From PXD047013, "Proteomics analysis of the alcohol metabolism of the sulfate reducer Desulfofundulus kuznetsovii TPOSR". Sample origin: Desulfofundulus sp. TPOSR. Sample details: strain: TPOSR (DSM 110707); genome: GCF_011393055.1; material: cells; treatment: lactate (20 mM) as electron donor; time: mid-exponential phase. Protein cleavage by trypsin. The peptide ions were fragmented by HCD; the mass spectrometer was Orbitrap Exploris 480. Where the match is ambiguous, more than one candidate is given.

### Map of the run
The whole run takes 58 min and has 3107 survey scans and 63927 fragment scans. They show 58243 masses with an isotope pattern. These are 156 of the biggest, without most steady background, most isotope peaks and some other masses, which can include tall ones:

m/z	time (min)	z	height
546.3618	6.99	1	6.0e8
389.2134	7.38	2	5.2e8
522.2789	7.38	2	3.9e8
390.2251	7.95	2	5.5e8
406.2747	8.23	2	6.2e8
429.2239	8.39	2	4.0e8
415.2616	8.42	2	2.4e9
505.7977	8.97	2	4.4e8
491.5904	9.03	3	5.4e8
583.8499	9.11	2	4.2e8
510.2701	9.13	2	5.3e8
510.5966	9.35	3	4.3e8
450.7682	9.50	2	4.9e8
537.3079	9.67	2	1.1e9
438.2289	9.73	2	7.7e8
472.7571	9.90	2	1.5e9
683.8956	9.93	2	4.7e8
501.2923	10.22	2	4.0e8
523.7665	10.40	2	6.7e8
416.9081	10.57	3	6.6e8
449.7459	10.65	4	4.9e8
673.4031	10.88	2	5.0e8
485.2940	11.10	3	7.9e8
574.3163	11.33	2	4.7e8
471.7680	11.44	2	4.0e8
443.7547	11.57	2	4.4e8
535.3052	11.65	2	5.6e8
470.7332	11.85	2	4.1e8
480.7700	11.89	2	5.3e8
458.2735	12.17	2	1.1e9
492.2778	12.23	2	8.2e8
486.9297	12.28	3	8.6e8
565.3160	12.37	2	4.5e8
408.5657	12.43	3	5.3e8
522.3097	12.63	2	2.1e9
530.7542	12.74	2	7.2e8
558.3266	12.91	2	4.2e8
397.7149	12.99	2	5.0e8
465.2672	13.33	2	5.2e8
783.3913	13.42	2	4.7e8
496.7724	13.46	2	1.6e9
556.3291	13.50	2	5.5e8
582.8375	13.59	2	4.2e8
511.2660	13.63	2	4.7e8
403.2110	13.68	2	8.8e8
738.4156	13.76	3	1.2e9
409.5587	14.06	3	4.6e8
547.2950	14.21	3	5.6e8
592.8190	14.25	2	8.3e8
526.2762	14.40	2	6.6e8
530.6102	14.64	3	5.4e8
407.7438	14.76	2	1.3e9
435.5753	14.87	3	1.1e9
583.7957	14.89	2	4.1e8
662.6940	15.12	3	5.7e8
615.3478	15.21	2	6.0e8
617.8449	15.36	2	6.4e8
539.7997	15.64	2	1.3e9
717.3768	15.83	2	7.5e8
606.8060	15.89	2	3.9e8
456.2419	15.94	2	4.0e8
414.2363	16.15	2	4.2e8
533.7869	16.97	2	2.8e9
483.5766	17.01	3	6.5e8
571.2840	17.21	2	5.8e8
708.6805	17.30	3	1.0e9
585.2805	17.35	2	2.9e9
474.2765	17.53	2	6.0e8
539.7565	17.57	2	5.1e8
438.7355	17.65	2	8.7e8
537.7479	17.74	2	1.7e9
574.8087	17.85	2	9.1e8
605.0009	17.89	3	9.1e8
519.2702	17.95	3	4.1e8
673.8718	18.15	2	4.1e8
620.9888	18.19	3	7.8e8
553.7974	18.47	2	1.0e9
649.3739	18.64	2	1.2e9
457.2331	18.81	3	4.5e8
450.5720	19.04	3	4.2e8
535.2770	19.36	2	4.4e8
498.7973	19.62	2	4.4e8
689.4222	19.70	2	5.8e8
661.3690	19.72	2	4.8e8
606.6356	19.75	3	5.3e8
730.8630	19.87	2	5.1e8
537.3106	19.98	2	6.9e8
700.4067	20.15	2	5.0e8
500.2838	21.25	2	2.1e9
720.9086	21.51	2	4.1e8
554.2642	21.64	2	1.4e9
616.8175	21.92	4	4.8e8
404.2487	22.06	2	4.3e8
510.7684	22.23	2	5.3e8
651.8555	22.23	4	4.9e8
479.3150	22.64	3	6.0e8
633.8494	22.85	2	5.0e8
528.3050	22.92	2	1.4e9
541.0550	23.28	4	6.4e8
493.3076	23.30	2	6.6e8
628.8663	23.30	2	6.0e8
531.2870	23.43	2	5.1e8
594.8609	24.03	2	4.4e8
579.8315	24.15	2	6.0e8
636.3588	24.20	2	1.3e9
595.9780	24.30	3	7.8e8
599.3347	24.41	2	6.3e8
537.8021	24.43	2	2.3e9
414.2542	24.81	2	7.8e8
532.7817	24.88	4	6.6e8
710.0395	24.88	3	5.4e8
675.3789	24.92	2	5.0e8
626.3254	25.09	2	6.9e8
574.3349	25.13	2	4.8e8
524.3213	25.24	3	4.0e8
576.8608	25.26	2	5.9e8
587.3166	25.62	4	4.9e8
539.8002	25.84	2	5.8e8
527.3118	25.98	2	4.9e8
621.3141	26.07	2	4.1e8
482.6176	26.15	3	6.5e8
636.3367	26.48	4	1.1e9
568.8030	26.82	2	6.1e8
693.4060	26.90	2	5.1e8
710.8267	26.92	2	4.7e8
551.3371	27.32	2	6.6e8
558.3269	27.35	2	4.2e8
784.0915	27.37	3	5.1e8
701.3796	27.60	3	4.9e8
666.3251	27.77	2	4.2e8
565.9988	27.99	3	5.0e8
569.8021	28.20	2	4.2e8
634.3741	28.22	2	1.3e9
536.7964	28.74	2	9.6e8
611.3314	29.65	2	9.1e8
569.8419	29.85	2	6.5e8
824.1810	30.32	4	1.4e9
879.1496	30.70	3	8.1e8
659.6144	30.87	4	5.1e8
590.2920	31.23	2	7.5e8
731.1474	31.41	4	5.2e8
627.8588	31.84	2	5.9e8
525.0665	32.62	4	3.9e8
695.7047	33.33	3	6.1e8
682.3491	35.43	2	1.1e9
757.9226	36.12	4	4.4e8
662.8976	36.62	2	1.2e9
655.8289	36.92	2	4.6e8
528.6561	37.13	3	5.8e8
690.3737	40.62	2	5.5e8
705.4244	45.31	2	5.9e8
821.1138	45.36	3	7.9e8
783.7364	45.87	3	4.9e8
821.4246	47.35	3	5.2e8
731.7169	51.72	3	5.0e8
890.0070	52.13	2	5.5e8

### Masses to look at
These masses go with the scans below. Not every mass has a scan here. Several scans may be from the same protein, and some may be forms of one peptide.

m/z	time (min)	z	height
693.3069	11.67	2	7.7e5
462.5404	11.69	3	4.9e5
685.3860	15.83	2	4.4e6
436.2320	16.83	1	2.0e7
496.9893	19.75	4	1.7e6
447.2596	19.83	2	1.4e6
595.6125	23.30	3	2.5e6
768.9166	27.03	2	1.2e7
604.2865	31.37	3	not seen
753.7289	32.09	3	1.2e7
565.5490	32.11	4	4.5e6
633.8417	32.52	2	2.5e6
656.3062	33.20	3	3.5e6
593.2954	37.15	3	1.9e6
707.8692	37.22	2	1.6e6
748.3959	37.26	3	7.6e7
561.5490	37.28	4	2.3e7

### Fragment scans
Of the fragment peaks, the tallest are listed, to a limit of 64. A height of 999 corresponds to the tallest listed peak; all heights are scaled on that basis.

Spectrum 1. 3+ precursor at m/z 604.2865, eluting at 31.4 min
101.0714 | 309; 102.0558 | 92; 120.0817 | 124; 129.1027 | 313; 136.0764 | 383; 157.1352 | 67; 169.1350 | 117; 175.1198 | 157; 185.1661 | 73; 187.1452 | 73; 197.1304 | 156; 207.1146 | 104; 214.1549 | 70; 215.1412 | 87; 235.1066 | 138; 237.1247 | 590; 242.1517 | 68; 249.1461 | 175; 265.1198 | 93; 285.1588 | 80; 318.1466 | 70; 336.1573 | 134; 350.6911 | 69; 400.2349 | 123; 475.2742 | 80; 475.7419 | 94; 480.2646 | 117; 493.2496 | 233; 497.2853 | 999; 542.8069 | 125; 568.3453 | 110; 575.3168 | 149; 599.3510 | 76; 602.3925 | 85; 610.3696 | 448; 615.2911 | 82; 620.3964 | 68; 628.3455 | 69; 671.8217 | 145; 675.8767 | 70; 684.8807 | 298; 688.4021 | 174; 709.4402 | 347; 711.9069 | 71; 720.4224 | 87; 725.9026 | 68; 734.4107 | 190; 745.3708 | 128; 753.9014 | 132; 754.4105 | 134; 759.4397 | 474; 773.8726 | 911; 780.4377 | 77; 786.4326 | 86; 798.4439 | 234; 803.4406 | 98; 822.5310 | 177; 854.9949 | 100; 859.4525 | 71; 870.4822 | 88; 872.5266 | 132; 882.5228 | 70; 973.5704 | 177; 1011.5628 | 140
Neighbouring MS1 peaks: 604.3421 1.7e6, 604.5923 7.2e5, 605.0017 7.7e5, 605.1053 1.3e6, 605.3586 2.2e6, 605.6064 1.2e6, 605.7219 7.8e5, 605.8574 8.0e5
Fragment assignments:
y1	175.1198
y7++	493.2496
y10++	671.8217
y12++	773.8726
b2	265.1198
a2	237.1247
imm. Q	101.0714
imm. E	102.0558
imm. F	120.0817
imm. Y	136.0764
Peptide call: TYGFLEDYYQEARR
Estimated probability: 90%
Runners-up: -
Source protein: Heterodisulfide reductase subunit A (SAMN02745219_00967, A0A1M6DM15, Desulfofundulus thermosubterraneus)
Probably mixed in: YATIAIDIATR, 2+, precursor 604.34. Ions: b3 336.1573, y5 575.3168, y6 688.4021, y7 759.4397, y8 872.5266, y9 973.5704

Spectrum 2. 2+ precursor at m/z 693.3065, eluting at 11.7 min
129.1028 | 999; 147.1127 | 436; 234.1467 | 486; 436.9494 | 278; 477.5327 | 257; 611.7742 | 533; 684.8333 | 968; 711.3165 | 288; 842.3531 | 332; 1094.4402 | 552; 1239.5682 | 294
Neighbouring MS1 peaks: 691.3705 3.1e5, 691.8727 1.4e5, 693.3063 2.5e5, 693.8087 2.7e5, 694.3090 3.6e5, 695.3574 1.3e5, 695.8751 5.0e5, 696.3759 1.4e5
Fragment assignments:
y1	147.1127
y2	234.1467
y6	711.3165
y7	842.3531
y9	1094.4402
y10++	611.7742
y1-H2O	129.1028
Peptide call: YKDHMQMSMSK
Estimated probability: 99%
Runners-up: -
Source protein: Heterodisulfide reductase subunit A (SAMN02745219_00967, A0A1M6DM15, Desulfofundulus thermosubterraneus)

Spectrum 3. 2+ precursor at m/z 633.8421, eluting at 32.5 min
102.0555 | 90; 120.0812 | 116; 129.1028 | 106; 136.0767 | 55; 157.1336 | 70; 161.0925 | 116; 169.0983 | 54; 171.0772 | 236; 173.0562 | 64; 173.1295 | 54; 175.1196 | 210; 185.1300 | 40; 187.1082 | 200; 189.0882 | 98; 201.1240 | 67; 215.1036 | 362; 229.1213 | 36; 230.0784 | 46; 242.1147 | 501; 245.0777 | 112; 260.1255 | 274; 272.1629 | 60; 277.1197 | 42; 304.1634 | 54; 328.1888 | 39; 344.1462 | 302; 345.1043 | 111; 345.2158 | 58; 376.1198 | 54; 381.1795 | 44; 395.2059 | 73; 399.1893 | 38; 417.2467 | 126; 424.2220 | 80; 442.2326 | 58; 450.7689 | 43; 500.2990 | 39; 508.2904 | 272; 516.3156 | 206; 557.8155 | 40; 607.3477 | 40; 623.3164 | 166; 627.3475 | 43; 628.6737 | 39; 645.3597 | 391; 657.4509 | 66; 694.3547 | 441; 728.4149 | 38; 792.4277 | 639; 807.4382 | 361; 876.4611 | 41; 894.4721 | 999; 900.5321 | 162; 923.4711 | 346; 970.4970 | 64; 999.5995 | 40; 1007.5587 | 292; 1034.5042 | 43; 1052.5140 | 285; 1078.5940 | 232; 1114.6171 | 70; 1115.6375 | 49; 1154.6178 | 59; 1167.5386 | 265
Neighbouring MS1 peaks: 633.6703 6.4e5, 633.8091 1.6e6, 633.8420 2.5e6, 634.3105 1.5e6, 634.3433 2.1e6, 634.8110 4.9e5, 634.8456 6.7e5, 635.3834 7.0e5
Fragment assignments:
y1	175.1196
y3	395.2059
y4	508.2904
y5	623.3164
y6	694.3547
y7	807.4382
y8	894.4721
y9	1007.5587
y10	1078.5940
b2	189.0882
b3	260.1255
y8-H2O	876.4611
b2-H2O	171.0772
b3-H2O	242.1147
b5-H2O	442.2326
a2	161.0925
int(AL-CO)	157.1336
int(LS-CO)	173.1295
int(AL)	185.1300
int(LS)	201.1240
int(DL)	229.1213
int(SAL)	272.1629
imm. Y	136.0767
Peptide call: TSALSLADLGYR
Estimated probability: 99%
Runners-up: -
Source protein: Heterodisulfide reductase subunit A (SAMN02745219_00967, A0A1M6DM15, Desulfofundulus thermosubterraneus)

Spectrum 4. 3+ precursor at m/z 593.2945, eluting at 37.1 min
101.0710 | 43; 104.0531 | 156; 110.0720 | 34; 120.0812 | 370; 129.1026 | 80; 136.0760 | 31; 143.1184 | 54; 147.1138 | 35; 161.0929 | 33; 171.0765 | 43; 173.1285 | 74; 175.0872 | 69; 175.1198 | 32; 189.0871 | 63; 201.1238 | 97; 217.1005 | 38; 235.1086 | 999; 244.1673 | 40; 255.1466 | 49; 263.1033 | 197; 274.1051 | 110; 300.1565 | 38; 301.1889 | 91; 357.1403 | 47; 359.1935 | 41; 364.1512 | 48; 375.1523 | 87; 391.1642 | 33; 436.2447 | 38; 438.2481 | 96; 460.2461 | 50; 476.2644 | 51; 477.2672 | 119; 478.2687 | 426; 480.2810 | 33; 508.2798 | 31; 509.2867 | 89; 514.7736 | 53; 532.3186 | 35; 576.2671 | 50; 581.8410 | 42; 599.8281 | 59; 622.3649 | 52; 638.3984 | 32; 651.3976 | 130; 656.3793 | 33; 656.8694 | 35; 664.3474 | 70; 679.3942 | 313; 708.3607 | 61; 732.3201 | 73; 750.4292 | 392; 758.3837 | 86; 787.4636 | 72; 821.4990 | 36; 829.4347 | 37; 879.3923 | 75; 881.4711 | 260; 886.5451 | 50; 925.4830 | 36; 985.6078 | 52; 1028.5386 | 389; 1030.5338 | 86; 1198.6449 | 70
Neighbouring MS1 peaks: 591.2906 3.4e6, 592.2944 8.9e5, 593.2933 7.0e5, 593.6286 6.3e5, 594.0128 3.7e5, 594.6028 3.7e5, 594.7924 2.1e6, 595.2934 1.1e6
Fragment assignments:
y1	147.1138
y2	244.1673
y3	301.1889
y4	438.2481
y5	509.2867
y5++	255.1466
y6	622.3649
y7	679.3942
y8	750.4292
y9	881.4711
y10	1028.5386
y10++	514.7736
y12	1198.6449
y12++	599.8281
y13++	664.3474
y15++	758.3837
b2	263.1033
b3	364.1512
y1-H2O	129.1026
b7-H2O	732.3201
b8-H2O	879.3923
a2	235.1086
int(TS-CO)	161.0929
int(TS-H2O)	171.0765
int(TS)	189.0871
int(SEG)	274.1051
int(EGI)	300.1565
int(TSEG)	375.1523
imm. M	104.0531
imm. H	110.0720
imm. F	120.0812
Peptide call: DFTSEGIFMAGLAHGPK
Estimated probability: 99%
Runners-up: -
Source protein: Heterodisulfide reductase subunit A (SAMN02745219_00967, A0A1M6DM15, Desulfofundulus thermosubterraneus)

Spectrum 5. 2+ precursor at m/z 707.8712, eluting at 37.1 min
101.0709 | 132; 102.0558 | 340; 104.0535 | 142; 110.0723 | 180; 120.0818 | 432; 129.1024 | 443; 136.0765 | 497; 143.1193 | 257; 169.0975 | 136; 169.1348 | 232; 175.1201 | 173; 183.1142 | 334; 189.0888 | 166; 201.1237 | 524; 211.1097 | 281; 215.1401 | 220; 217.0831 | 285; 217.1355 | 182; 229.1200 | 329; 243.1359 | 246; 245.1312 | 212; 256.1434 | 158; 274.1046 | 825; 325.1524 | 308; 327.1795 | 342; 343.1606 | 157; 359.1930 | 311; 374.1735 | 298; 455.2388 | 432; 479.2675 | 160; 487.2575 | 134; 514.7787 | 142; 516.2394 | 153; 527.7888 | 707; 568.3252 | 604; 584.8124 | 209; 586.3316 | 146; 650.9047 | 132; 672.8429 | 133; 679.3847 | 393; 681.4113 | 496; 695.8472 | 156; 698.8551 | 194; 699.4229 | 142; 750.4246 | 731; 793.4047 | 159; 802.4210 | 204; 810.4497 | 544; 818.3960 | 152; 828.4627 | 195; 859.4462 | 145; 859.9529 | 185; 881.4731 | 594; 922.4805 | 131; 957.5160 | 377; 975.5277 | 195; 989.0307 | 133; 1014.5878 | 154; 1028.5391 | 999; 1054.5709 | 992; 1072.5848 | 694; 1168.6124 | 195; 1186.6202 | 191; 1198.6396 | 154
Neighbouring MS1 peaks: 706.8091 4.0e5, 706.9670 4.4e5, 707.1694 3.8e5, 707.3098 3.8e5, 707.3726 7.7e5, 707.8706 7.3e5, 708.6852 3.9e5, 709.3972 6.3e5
Compared with scan 4, this peptide measures about 363.13 Da lighter. Shared peaks include scan 4's y7, y8, y9, y10, y10++ and y12.
Fragment assignments:
y7	679.3847
y8	750.4246
y9	881.4731
y10	1028.5391
y10++	514.7787
y12	1198.6396
b2	217.0831
b3	274.1046
y1-H2O	129.1024
b5-H2O	516.2394
a2	189.0888
precursor-H2O++	698.8551
imm. E	102.0558
imm. M	104.0535
imm. H	110.0723
imm. F	120.0818
Peptide call: SEGIFMAGLAHGPK
Estimated probability: 60%
Runners-up: -
Source protein: Heterodisulfide reductase subunit A (SAMN02745219_00967, A0A1M6DM15, Desulfofundulus thermosubterraneus), if the peptide is right

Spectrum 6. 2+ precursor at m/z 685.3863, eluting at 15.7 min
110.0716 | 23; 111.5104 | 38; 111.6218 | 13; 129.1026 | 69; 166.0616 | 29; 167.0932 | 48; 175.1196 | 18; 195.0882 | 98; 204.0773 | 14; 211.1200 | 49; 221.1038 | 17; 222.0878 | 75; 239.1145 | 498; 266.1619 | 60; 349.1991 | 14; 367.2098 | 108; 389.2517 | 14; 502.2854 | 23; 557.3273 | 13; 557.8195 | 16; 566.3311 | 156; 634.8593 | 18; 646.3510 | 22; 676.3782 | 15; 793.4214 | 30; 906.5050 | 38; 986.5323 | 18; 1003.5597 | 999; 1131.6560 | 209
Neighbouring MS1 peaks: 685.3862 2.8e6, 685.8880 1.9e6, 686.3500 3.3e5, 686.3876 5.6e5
Fragment assignments:
y1	175.1196
y5	646.3510
y6	793.4214
y7	906.5050
y8	1003.5597
y8++	502.2854
y9	1131.6560
y9++	566.3311
y10++	634.8593
b2	239.1145
b3	367.2098
y8-NH3	986.5323
y9-H2O++	557.3273
y9-NH3++	557.8195
b2-H2O	221.1038
b3-H2O	349.1991
a2	211.1200
precursor-H2O++	676.3782
int(HK)	266.1619
imm. H	110.0716
Peptide call: THKPLFQE(+14.02)TVR
Estimated probability: 75%
Runners-up: THKPLFQETVR(+14.02) (5%)
The doubt is over which residue is modified.
Source protein: Heterodisulfide reductase subunit A (SAMN02745219_00967, A0A1M6DM15, Desulfofundulus thermosubterraneus)

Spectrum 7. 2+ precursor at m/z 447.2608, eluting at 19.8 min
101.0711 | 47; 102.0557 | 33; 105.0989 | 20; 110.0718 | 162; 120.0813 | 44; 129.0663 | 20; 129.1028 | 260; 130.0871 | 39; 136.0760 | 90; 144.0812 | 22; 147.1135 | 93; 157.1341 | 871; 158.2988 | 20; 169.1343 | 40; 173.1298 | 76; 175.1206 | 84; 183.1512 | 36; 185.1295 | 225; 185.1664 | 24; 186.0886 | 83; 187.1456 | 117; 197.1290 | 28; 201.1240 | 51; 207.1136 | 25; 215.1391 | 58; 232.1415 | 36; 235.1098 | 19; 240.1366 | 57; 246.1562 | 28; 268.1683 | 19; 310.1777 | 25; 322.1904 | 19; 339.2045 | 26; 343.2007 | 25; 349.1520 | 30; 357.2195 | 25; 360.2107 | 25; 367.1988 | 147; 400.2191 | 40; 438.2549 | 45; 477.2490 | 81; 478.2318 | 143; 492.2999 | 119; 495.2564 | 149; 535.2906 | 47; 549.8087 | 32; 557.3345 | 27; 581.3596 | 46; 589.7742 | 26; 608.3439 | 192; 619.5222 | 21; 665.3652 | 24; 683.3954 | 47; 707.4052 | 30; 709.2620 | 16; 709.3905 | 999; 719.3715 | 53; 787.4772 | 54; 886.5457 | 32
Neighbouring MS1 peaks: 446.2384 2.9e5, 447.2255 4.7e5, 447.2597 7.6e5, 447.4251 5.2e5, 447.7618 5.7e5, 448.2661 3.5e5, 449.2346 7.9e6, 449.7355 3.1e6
Fragment assignments:
y1	147.1135
y2	310.1777
y3	367.1988
y4	495.2564
y5	608.3439
y6	709.3905
b2	185.1295
y1-H2O	129.1028
y1-NH3	130.0871
y4-H2O	477.2490
y4-NH3	478.2318
b3-H2O	268.1683
a2	157.1341
precursor-H2O++	438.2549
int(QG)	186.0886
int(IT-CO)	187.1456
int(IT-H2O)	197.1290
int(IT)	215.1391
int(TLQ)	343.2007
int(QGY)	349.1520
int(TLQG)	400.2191
imm. Q	101.0711
imm. Y	136.0760
Peptide call: AITLQGYK
Estimated probability: 99%
Runners-up: -
Source protein: Heterodisulfide reductase subunit A (SAMN02745219_00967, A0A1M6DM15, Desulfofundulus thermosubterraneus)

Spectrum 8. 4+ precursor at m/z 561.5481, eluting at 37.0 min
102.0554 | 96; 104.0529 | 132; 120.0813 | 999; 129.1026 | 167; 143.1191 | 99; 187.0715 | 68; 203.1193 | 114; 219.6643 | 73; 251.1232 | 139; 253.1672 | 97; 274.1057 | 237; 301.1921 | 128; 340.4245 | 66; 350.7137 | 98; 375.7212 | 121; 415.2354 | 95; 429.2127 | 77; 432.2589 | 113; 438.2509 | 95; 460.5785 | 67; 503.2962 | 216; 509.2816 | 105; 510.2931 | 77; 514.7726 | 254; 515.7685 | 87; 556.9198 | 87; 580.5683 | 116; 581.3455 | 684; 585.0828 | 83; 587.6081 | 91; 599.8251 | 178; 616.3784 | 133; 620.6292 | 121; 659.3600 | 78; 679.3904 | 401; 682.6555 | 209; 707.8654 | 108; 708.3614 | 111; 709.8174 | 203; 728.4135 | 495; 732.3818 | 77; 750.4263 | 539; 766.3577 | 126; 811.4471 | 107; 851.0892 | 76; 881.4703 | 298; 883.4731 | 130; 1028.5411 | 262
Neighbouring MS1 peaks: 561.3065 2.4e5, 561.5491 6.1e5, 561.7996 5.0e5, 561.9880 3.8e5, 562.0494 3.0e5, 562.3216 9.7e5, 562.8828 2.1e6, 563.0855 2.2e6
Against scan 4, this peptide measures about 465.30 Da heavier. Shared peaks include that scan's y4, y5, y7, y8, y9, y10, y10++ and y12++. Shifted by that mass: that scan's b2 to 728.4135 (b6 here).
Fragment assignments:
y3	301.1921
y4	438.2509
y5	509.2816
y7	679.3904
y8	750.4263
y8++	375.7212
y9	881.4703
y10	1028.5411
y10++	514.7726
y12++	599.8251
y14++	707.8654
b5	581.3455
b6	728.4135
b7++	415.2354
y1-H2O	129.1026
b2-NH3	253.1672
b7-H2O	811.4471
int(EG)	187.0715
int(SEG)	274.1057
imm. E	102.0554
imm. M	104.0529
imm. F	120.0813
y14++ iso1	708.3614
Peptide call: LRPVDFTSEGIFMAGLAHGPK
Estimated probability: 99%
Runners-up: -
Source protein: Heterodisulfide reductase subunit A (SAMN02745219_00967, A0A1M6DM15, Desulfofundulus thermosubterraneus)

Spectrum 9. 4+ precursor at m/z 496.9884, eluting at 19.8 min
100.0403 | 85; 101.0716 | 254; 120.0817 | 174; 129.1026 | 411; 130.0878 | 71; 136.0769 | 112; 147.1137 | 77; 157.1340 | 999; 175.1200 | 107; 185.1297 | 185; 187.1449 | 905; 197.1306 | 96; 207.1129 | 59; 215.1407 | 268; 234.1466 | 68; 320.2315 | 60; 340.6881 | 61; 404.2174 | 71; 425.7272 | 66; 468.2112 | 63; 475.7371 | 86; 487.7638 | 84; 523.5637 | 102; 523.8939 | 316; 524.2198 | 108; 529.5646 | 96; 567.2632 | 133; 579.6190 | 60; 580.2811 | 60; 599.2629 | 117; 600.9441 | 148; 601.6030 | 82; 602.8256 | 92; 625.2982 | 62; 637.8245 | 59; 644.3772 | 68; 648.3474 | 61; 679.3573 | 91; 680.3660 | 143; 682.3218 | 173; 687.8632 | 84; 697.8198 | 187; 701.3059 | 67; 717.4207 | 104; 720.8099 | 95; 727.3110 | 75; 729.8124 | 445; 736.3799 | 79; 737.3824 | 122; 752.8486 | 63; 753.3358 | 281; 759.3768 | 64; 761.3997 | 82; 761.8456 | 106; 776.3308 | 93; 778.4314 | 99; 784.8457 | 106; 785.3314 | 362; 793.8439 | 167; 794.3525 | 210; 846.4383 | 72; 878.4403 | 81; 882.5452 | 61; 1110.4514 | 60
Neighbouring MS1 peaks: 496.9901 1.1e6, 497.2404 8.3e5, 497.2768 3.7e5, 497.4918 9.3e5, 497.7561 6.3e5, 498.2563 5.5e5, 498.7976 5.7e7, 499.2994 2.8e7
Fragment assignments:
y1	147.1137
y2	234.1466
y4	468.2112
y5	599.2629
y6	727.3110
y9	1110.4514
y11++	701.3059
y12++	729.8124
y13++	793.8439
y13+++	529.5646
y14+++	567.2632
y15+++	600.9441
b2	185.1297
b13++	759.3768
y1-H2O	129.1026
y1-NH3	130.0878
y4-CH4SO	404.2174
y12-CH4SO++	697.8198
y12-H2O++	720.8099
y13-CH4SO++	761.8456
y13-H2O++	784.8457
y13-NH3++	785.3314
a2	157.1340
imm. Q	101.0716
imm. Y	136.0769
y13++ iso1	794.3525
Peptide call: AITLQGYKDHMQMSM(+15.99)SK
Estimated probability: 90%
Runners-up: AITLQGYKDHMQM(+15.99)SMSK (5%)
The doubt is over which residue is modified.
Source protein: Heterodisulfide reductase subunit A (SAMN02745219_00967, A0A1M6DM15, Desulfofundulus thermosubterraneus)

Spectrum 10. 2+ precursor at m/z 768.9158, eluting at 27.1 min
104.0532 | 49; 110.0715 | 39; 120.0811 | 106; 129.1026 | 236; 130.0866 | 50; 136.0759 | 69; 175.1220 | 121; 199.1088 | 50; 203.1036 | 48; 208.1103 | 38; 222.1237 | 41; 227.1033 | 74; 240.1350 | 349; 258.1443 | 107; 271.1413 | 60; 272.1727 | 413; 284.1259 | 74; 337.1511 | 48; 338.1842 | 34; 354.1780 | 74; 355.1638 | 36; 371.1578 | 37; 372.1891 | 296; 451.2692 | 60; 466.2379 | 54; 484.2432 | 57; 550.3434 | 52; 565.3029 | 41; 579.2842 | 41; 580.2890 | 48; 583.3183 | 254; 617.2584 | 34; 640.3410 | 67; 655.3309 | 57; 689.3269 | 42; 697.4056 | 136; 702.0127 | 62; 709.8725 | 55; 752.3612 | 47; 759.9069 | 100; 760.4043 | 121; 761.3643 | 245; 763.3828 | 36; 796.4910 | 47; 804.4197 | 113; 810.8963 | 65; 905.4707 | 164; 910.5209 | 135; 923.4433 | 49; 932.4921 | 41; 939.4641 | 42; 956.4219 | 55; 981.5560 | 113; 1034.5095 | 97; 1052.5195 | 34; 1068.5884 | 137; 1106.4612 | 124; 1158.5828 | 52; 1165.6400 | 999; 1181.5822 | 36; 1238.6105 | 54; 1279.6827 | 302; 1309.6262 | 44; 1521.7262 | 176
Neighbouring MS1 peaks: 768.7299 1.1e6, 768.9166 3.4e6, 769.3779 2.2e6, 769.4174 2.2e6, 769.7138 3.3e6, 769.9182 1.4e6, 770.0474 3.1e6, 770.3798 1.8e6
Fragment assignments:
y1	175.1220
y2	338.1842
y3	451.2692
y4	550.3434
y5	697.4056
y7	910.5209
y8	981.5560
y9	1068.5884
y10	1165.6400
y10++	583.3183
y11	1279.6827
y11++	640.3410
b2	258.1443
b3	372.1891
b2-H2O	240.1350
b3-H2O	354.1780
b3-NH3	355.1638
precursor-H2O++	759.9069
precursor-NH3++	760.4043
imm. F	120.0811
imm. Y	136.0759
Peptide call: EKNPSANVFVLYR
Estimated probability: 99%
Runners-up: -
Source protein: Heterodisulfide reductase subunit A (SAMN02745219_00967, A0A1M6DM15, Desulfofundulus thermosubterraneus)

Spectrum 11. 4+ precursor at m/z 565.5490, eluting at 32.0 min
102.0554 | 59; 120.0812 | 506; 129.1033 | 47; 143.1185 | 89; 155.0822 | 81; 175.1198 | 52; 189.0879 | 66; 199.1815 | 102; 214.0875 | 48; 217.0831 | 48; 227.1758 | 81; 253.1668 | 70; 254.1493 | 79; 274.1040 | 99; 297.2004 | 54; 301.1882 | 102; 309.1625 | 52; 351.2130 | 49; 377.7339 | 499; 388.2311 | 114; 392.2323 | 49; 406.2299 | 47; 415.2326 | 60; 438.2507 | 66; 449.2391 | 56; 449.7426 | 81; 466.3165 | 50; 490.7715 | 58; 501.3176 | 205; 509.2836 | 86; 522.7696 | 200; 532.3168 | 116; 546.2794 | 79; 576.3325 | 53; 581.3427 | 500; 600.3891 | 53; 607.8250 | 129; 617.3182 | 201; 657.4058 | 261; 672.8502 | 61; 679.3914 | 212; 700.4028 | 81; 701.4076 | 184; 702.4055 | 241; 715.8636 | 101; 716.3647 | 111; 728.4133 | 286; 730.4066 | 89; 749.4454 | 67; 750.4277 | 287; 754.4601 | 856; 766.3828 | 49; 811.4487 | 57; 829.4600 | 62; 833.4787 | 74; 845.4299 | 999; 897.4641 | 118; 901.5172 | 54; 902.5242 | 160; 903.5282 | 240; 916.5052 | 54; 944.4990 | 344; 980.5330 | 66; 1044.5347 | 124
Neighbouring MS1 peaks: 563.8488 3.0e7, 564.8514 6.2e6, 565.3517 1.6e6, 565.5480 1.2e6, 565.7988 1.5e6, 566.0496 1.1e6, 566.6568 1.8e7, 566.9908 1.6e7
Compared with scan 8, the neutral mass is about 16.00 Da heavier. The peaks in common include scan 8's b5, b6, b7++, y3, y4, y5, y7 and y8. Moved by the same mass, divided by the ion's charge: scan 8's y9 to 897.4641, y10 to 1044.5347, y10++ to 522.7696, y12++ to 607.8250, y14++ to 715.8636.
Fragment assignments:
y3	301.1882
y4	438.2507
y5	509.2836
y7	679.3914
y8	750.4277
y9	897.4641
y9++	449.2391
y10	1044.5347
y10++	522.7696
y12++	607.8250
y14++	715.8636
y15++	766.3828
b4	466.3165
b5	581.3427
b6	728.4133
b7	829.4600
b7++	415.2326
y1-H2O	129.1033
y10-CH4SO	980.5330
y10-CH4SO++	490.7715
b2-NH3	253.1668
b3-H2O++	175.1198
b7-H2O	811.4487
b7-H2O++	406.2299
b8-H2O++	449.7426
b12-H2O++	672.8502
int(SEG)	274.1040
imm. E	102.0554
imm. F	120.0812
y14++ iso1	716.3647
Peptide call: LRPVDFTSEGIFM(+15.99)AGLAHGPK
Estimated probability: 99%
Runners-up: -
Source protein: Heterodisulfide reductase subunit A (SAMN02745219_00967, A0A1M6DM15, Desulfofundulus thermosubterraneus)

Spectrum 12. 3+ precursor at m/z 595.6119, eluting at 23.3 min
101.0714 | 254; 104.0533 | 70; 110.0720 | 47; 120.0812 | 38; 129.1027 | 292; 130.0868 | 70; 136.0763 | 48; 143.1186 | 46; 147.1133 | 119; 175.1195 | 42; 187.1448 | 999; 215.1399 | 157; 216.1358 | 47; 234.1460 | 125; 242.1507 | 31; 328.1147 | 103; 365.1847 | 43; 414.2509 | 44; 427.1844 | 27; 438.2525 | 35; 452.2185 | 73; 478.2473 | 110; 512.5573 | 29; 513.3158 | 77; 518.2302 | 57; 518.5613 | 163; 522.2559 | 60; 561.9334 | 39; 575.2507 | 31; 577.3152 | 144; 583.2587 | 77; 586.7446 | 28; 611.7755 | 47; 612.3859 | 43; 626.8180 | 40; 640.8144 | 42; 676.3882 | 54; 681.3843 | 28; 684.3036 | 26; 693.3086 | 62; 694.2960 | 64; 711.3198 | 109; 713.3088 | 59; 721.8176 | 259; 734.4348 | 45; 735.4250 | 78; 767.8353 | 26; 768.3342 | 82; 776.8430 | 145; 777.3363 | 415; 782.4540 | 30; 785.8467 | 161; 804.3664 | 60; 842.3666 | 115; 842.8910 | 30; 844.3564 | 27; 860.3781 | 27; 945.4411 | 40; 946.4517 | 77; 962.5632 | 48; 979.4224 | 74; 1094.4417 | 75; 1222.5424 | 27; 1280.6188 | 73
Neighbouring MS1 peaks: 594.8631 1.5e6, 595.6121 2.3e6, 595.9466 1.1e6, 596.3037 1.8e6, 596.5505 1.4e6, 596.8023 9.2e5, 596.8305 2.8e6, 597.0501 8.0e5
Compared with scan 2, this peptide measures about 399.22 Da heavier. Recurring here: that scan's y1, y2, y6, y7, y9 and y10++.
Fragment assignments:
y1	147.1133
y2	234.1460
y3	365.1847
y4	452.2185
y5	583.2587
y6	711.3198
y7	842.3666
y8	979.4224
y9	1094.4417
y10	1222.5424
y10++	611.7755
y11++	693.3086
y12++	721.8176
y13++	785.8467
b2	215.1399
y1-H2O	129.1027
y1-NH3	130.0868
y2-H2O	216.1358
y6-NH3	694.2960
y11-H2O++	684.3036
y12-NH3++	713.3088
y13-H2O++	776.8430
y13-NH3++	777.3363
b13-NH3++	767.8353
a2	187.1448
int(LQ)	242.1507
imm. Q	101.0714
imm. M	104.0533
imm. H	110.0720
imm. Y	136.0763
Peptide call: TLQGYKDHMQMSMSK
Estimated probability: 99%
Runners-up: -
Source protein: Heterodisulfide reductase subunit A (SAMN02745219_00967, A0A1M6DM15, Desulfofundulus thermosubterraneus)

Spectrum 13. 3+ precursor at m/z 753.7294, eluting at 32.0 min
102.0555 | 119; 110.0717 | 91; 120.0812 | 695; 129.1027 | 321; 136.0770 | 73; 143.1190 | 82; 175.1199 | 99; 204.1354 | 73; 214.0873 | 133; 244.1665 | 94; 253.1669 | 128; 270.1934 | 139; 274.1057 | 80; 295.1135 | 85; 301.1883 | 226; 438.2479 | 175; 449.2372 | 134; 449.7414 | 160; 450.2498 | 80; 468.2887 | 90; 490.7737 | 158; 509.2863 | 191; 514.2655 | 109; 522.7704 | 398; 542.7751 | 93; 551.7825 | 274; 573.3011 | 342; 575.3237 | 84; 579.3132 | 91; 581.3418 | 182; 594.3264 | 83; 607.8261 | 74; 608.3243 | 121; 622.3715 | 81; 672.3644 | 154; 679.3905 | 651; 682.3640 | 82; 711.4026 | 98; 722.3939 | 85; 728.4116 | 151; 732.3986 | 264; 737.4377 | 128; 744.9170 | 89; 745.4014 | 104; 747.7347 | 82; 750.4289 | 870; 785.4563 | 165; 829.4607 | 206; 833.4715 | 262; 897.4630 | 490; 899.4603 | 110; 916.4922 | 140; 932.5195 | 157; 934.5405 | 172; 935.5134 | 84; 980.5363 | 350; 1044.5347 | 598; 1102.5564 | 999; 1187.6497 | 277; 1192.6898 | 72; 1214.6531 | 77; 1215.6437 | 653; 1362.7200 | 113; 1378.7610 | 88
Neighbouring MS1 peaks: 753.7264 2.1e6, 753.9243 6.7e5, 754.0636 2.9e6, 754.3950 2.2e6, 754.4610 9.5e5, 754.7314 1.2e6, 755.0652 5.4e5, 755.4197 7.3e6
The same neutral mass as scan 11, in a different charge state and at about the same time. Shared peaks include that scan's y5, y7, y8, y9, y9++, y10, y10++ and y12++.
Fragment assignments:
y2	244.1665
y3	301.1883
y4	438.2479
y5	509.2863
y6	622.3715
y7	679.3905
y8	750.4289
y9	897.4630
y9++	449.2372
y10	1044.5347
y10++	522.7704
y11++	579.3132
y12++	607.8261
b2	270.1934
b5	581.3418
b6	728.4116
b7	829.4607
b8	916.4922
b10	1102.5564
b10++	551.7825
b11	1215.6437
b11++	608.3243
b12	1362.7200
y1-H2O	129.1027
y9-CH4SO	833.4715
y10-CH4SO	980.5363
y10-CH4SO++	490.7737
b2-NH3	253.1669
b3-H2O++	175.1199
b8-NH3	899.4603
b8-H2O++	449.7414
b9-H2O++	514.2655
b10-H2O++	542.7751
a11	1187.6497
precursor-CH4SO+++	732.3986
int(SEG)	274.1057
int(FM(+15.99))	295.1135
imm. E	102.0555
imm. H	110.0717
imm. F	120.0812
Peptide call: LRPVDFTSEGIFM(+15.99)AGLAHGPK
Estimated probability: 99%
Runners-up: -
Source protein: Heterodisulfide reductase subunit A (SAMN02745219_00967, A0A1M6DM15, Desulfofundulus thermosubterraneus)

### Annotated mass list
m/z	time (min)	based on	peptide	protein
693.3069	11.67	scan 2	YKDHMQMSMSK	Heterodisulfide reductase subunit A (A0A1M6DM15)
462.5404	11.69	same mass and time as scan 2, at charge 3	YKDHMQMSMSK	Heterodisulfide reductase subunit A (A0A1M6DM15)
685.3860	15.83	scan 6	THKPLFQE(+14.02)TVR (site uncertain)	Heterodisulfide reductase subunit A (A0A1M6DM15)
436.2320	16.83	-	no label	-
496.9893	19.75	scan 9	AITLQGYKDHMQMSM(+15.99)SK (site uncertain)	Heterodisulfide reductase subunit A (A0A1M6DM15)
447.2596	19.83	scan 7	AITLQGYK	Heterodisulfide reductase subunit A (A0A1M6DM15)
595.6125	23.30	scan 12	TLQGYKDHMQMSMSK	Heterodisulfide reductase subunit A (A0A1M6DM15)
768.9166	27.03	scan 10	EKNPSANVFVLYR	Heterodisulfide reductase subunit A (A0A1M6DM15)
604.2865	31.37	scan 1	TYGFLEDYYQEARR	Heterodisulfide reductase subunit A (A0A1M6DM15)
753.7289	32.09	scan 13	LRPVDFTSEGIFM(+15.99)AGLAHGPK	Heterodisulfide reductase subunit A (A0A1M6DM15)
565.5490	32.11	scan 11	LRPVDFTSEGIFM(+15.99)AGLAHGPK	Heterodisulfide reductase subunit A (A0A1M6DM15)
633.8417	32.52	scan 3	TSALSLADLGYR	Heterodisulfide reductase subunit A (A0A1M6DM15)
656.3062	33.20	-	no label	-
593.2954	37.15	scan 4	DFTSEGIFMAGLAHGPK	Heterodisulfide reductase subunit A (A0A1M6DM15)
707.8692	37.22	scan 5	SEGIFMAGLAHGPK (uncertain)	Heterodisulfide reductase subunit A (A0A1M6DM15), if the peptide is right
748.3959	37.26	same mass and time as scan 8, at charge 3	LRPVDFTSEGIFMAGLAHGPK	Heterodisulfide reductase subunit A (A0A1M6DM15)
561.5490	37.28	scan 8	LRPVDFTSEGIFMAGLAHGPK	Heterodisulfide reductase subunit A (A0A1M6DM15)

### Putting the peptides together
- Scans 1, 2, 3, 4, 6, 7, 8, 9, 10, 11, 12 and 13: 10 peptides of Heterodisulfide reductase subunit A (SAMN02745219_00967, A0A1M6DM15, Desulfofundulus thermosubterraneus). These scans cover residues 512-522, 594-605, 759-771, 775-788, 867-887 and 969-985 of its 991 residues. Scan 5 may belong here too.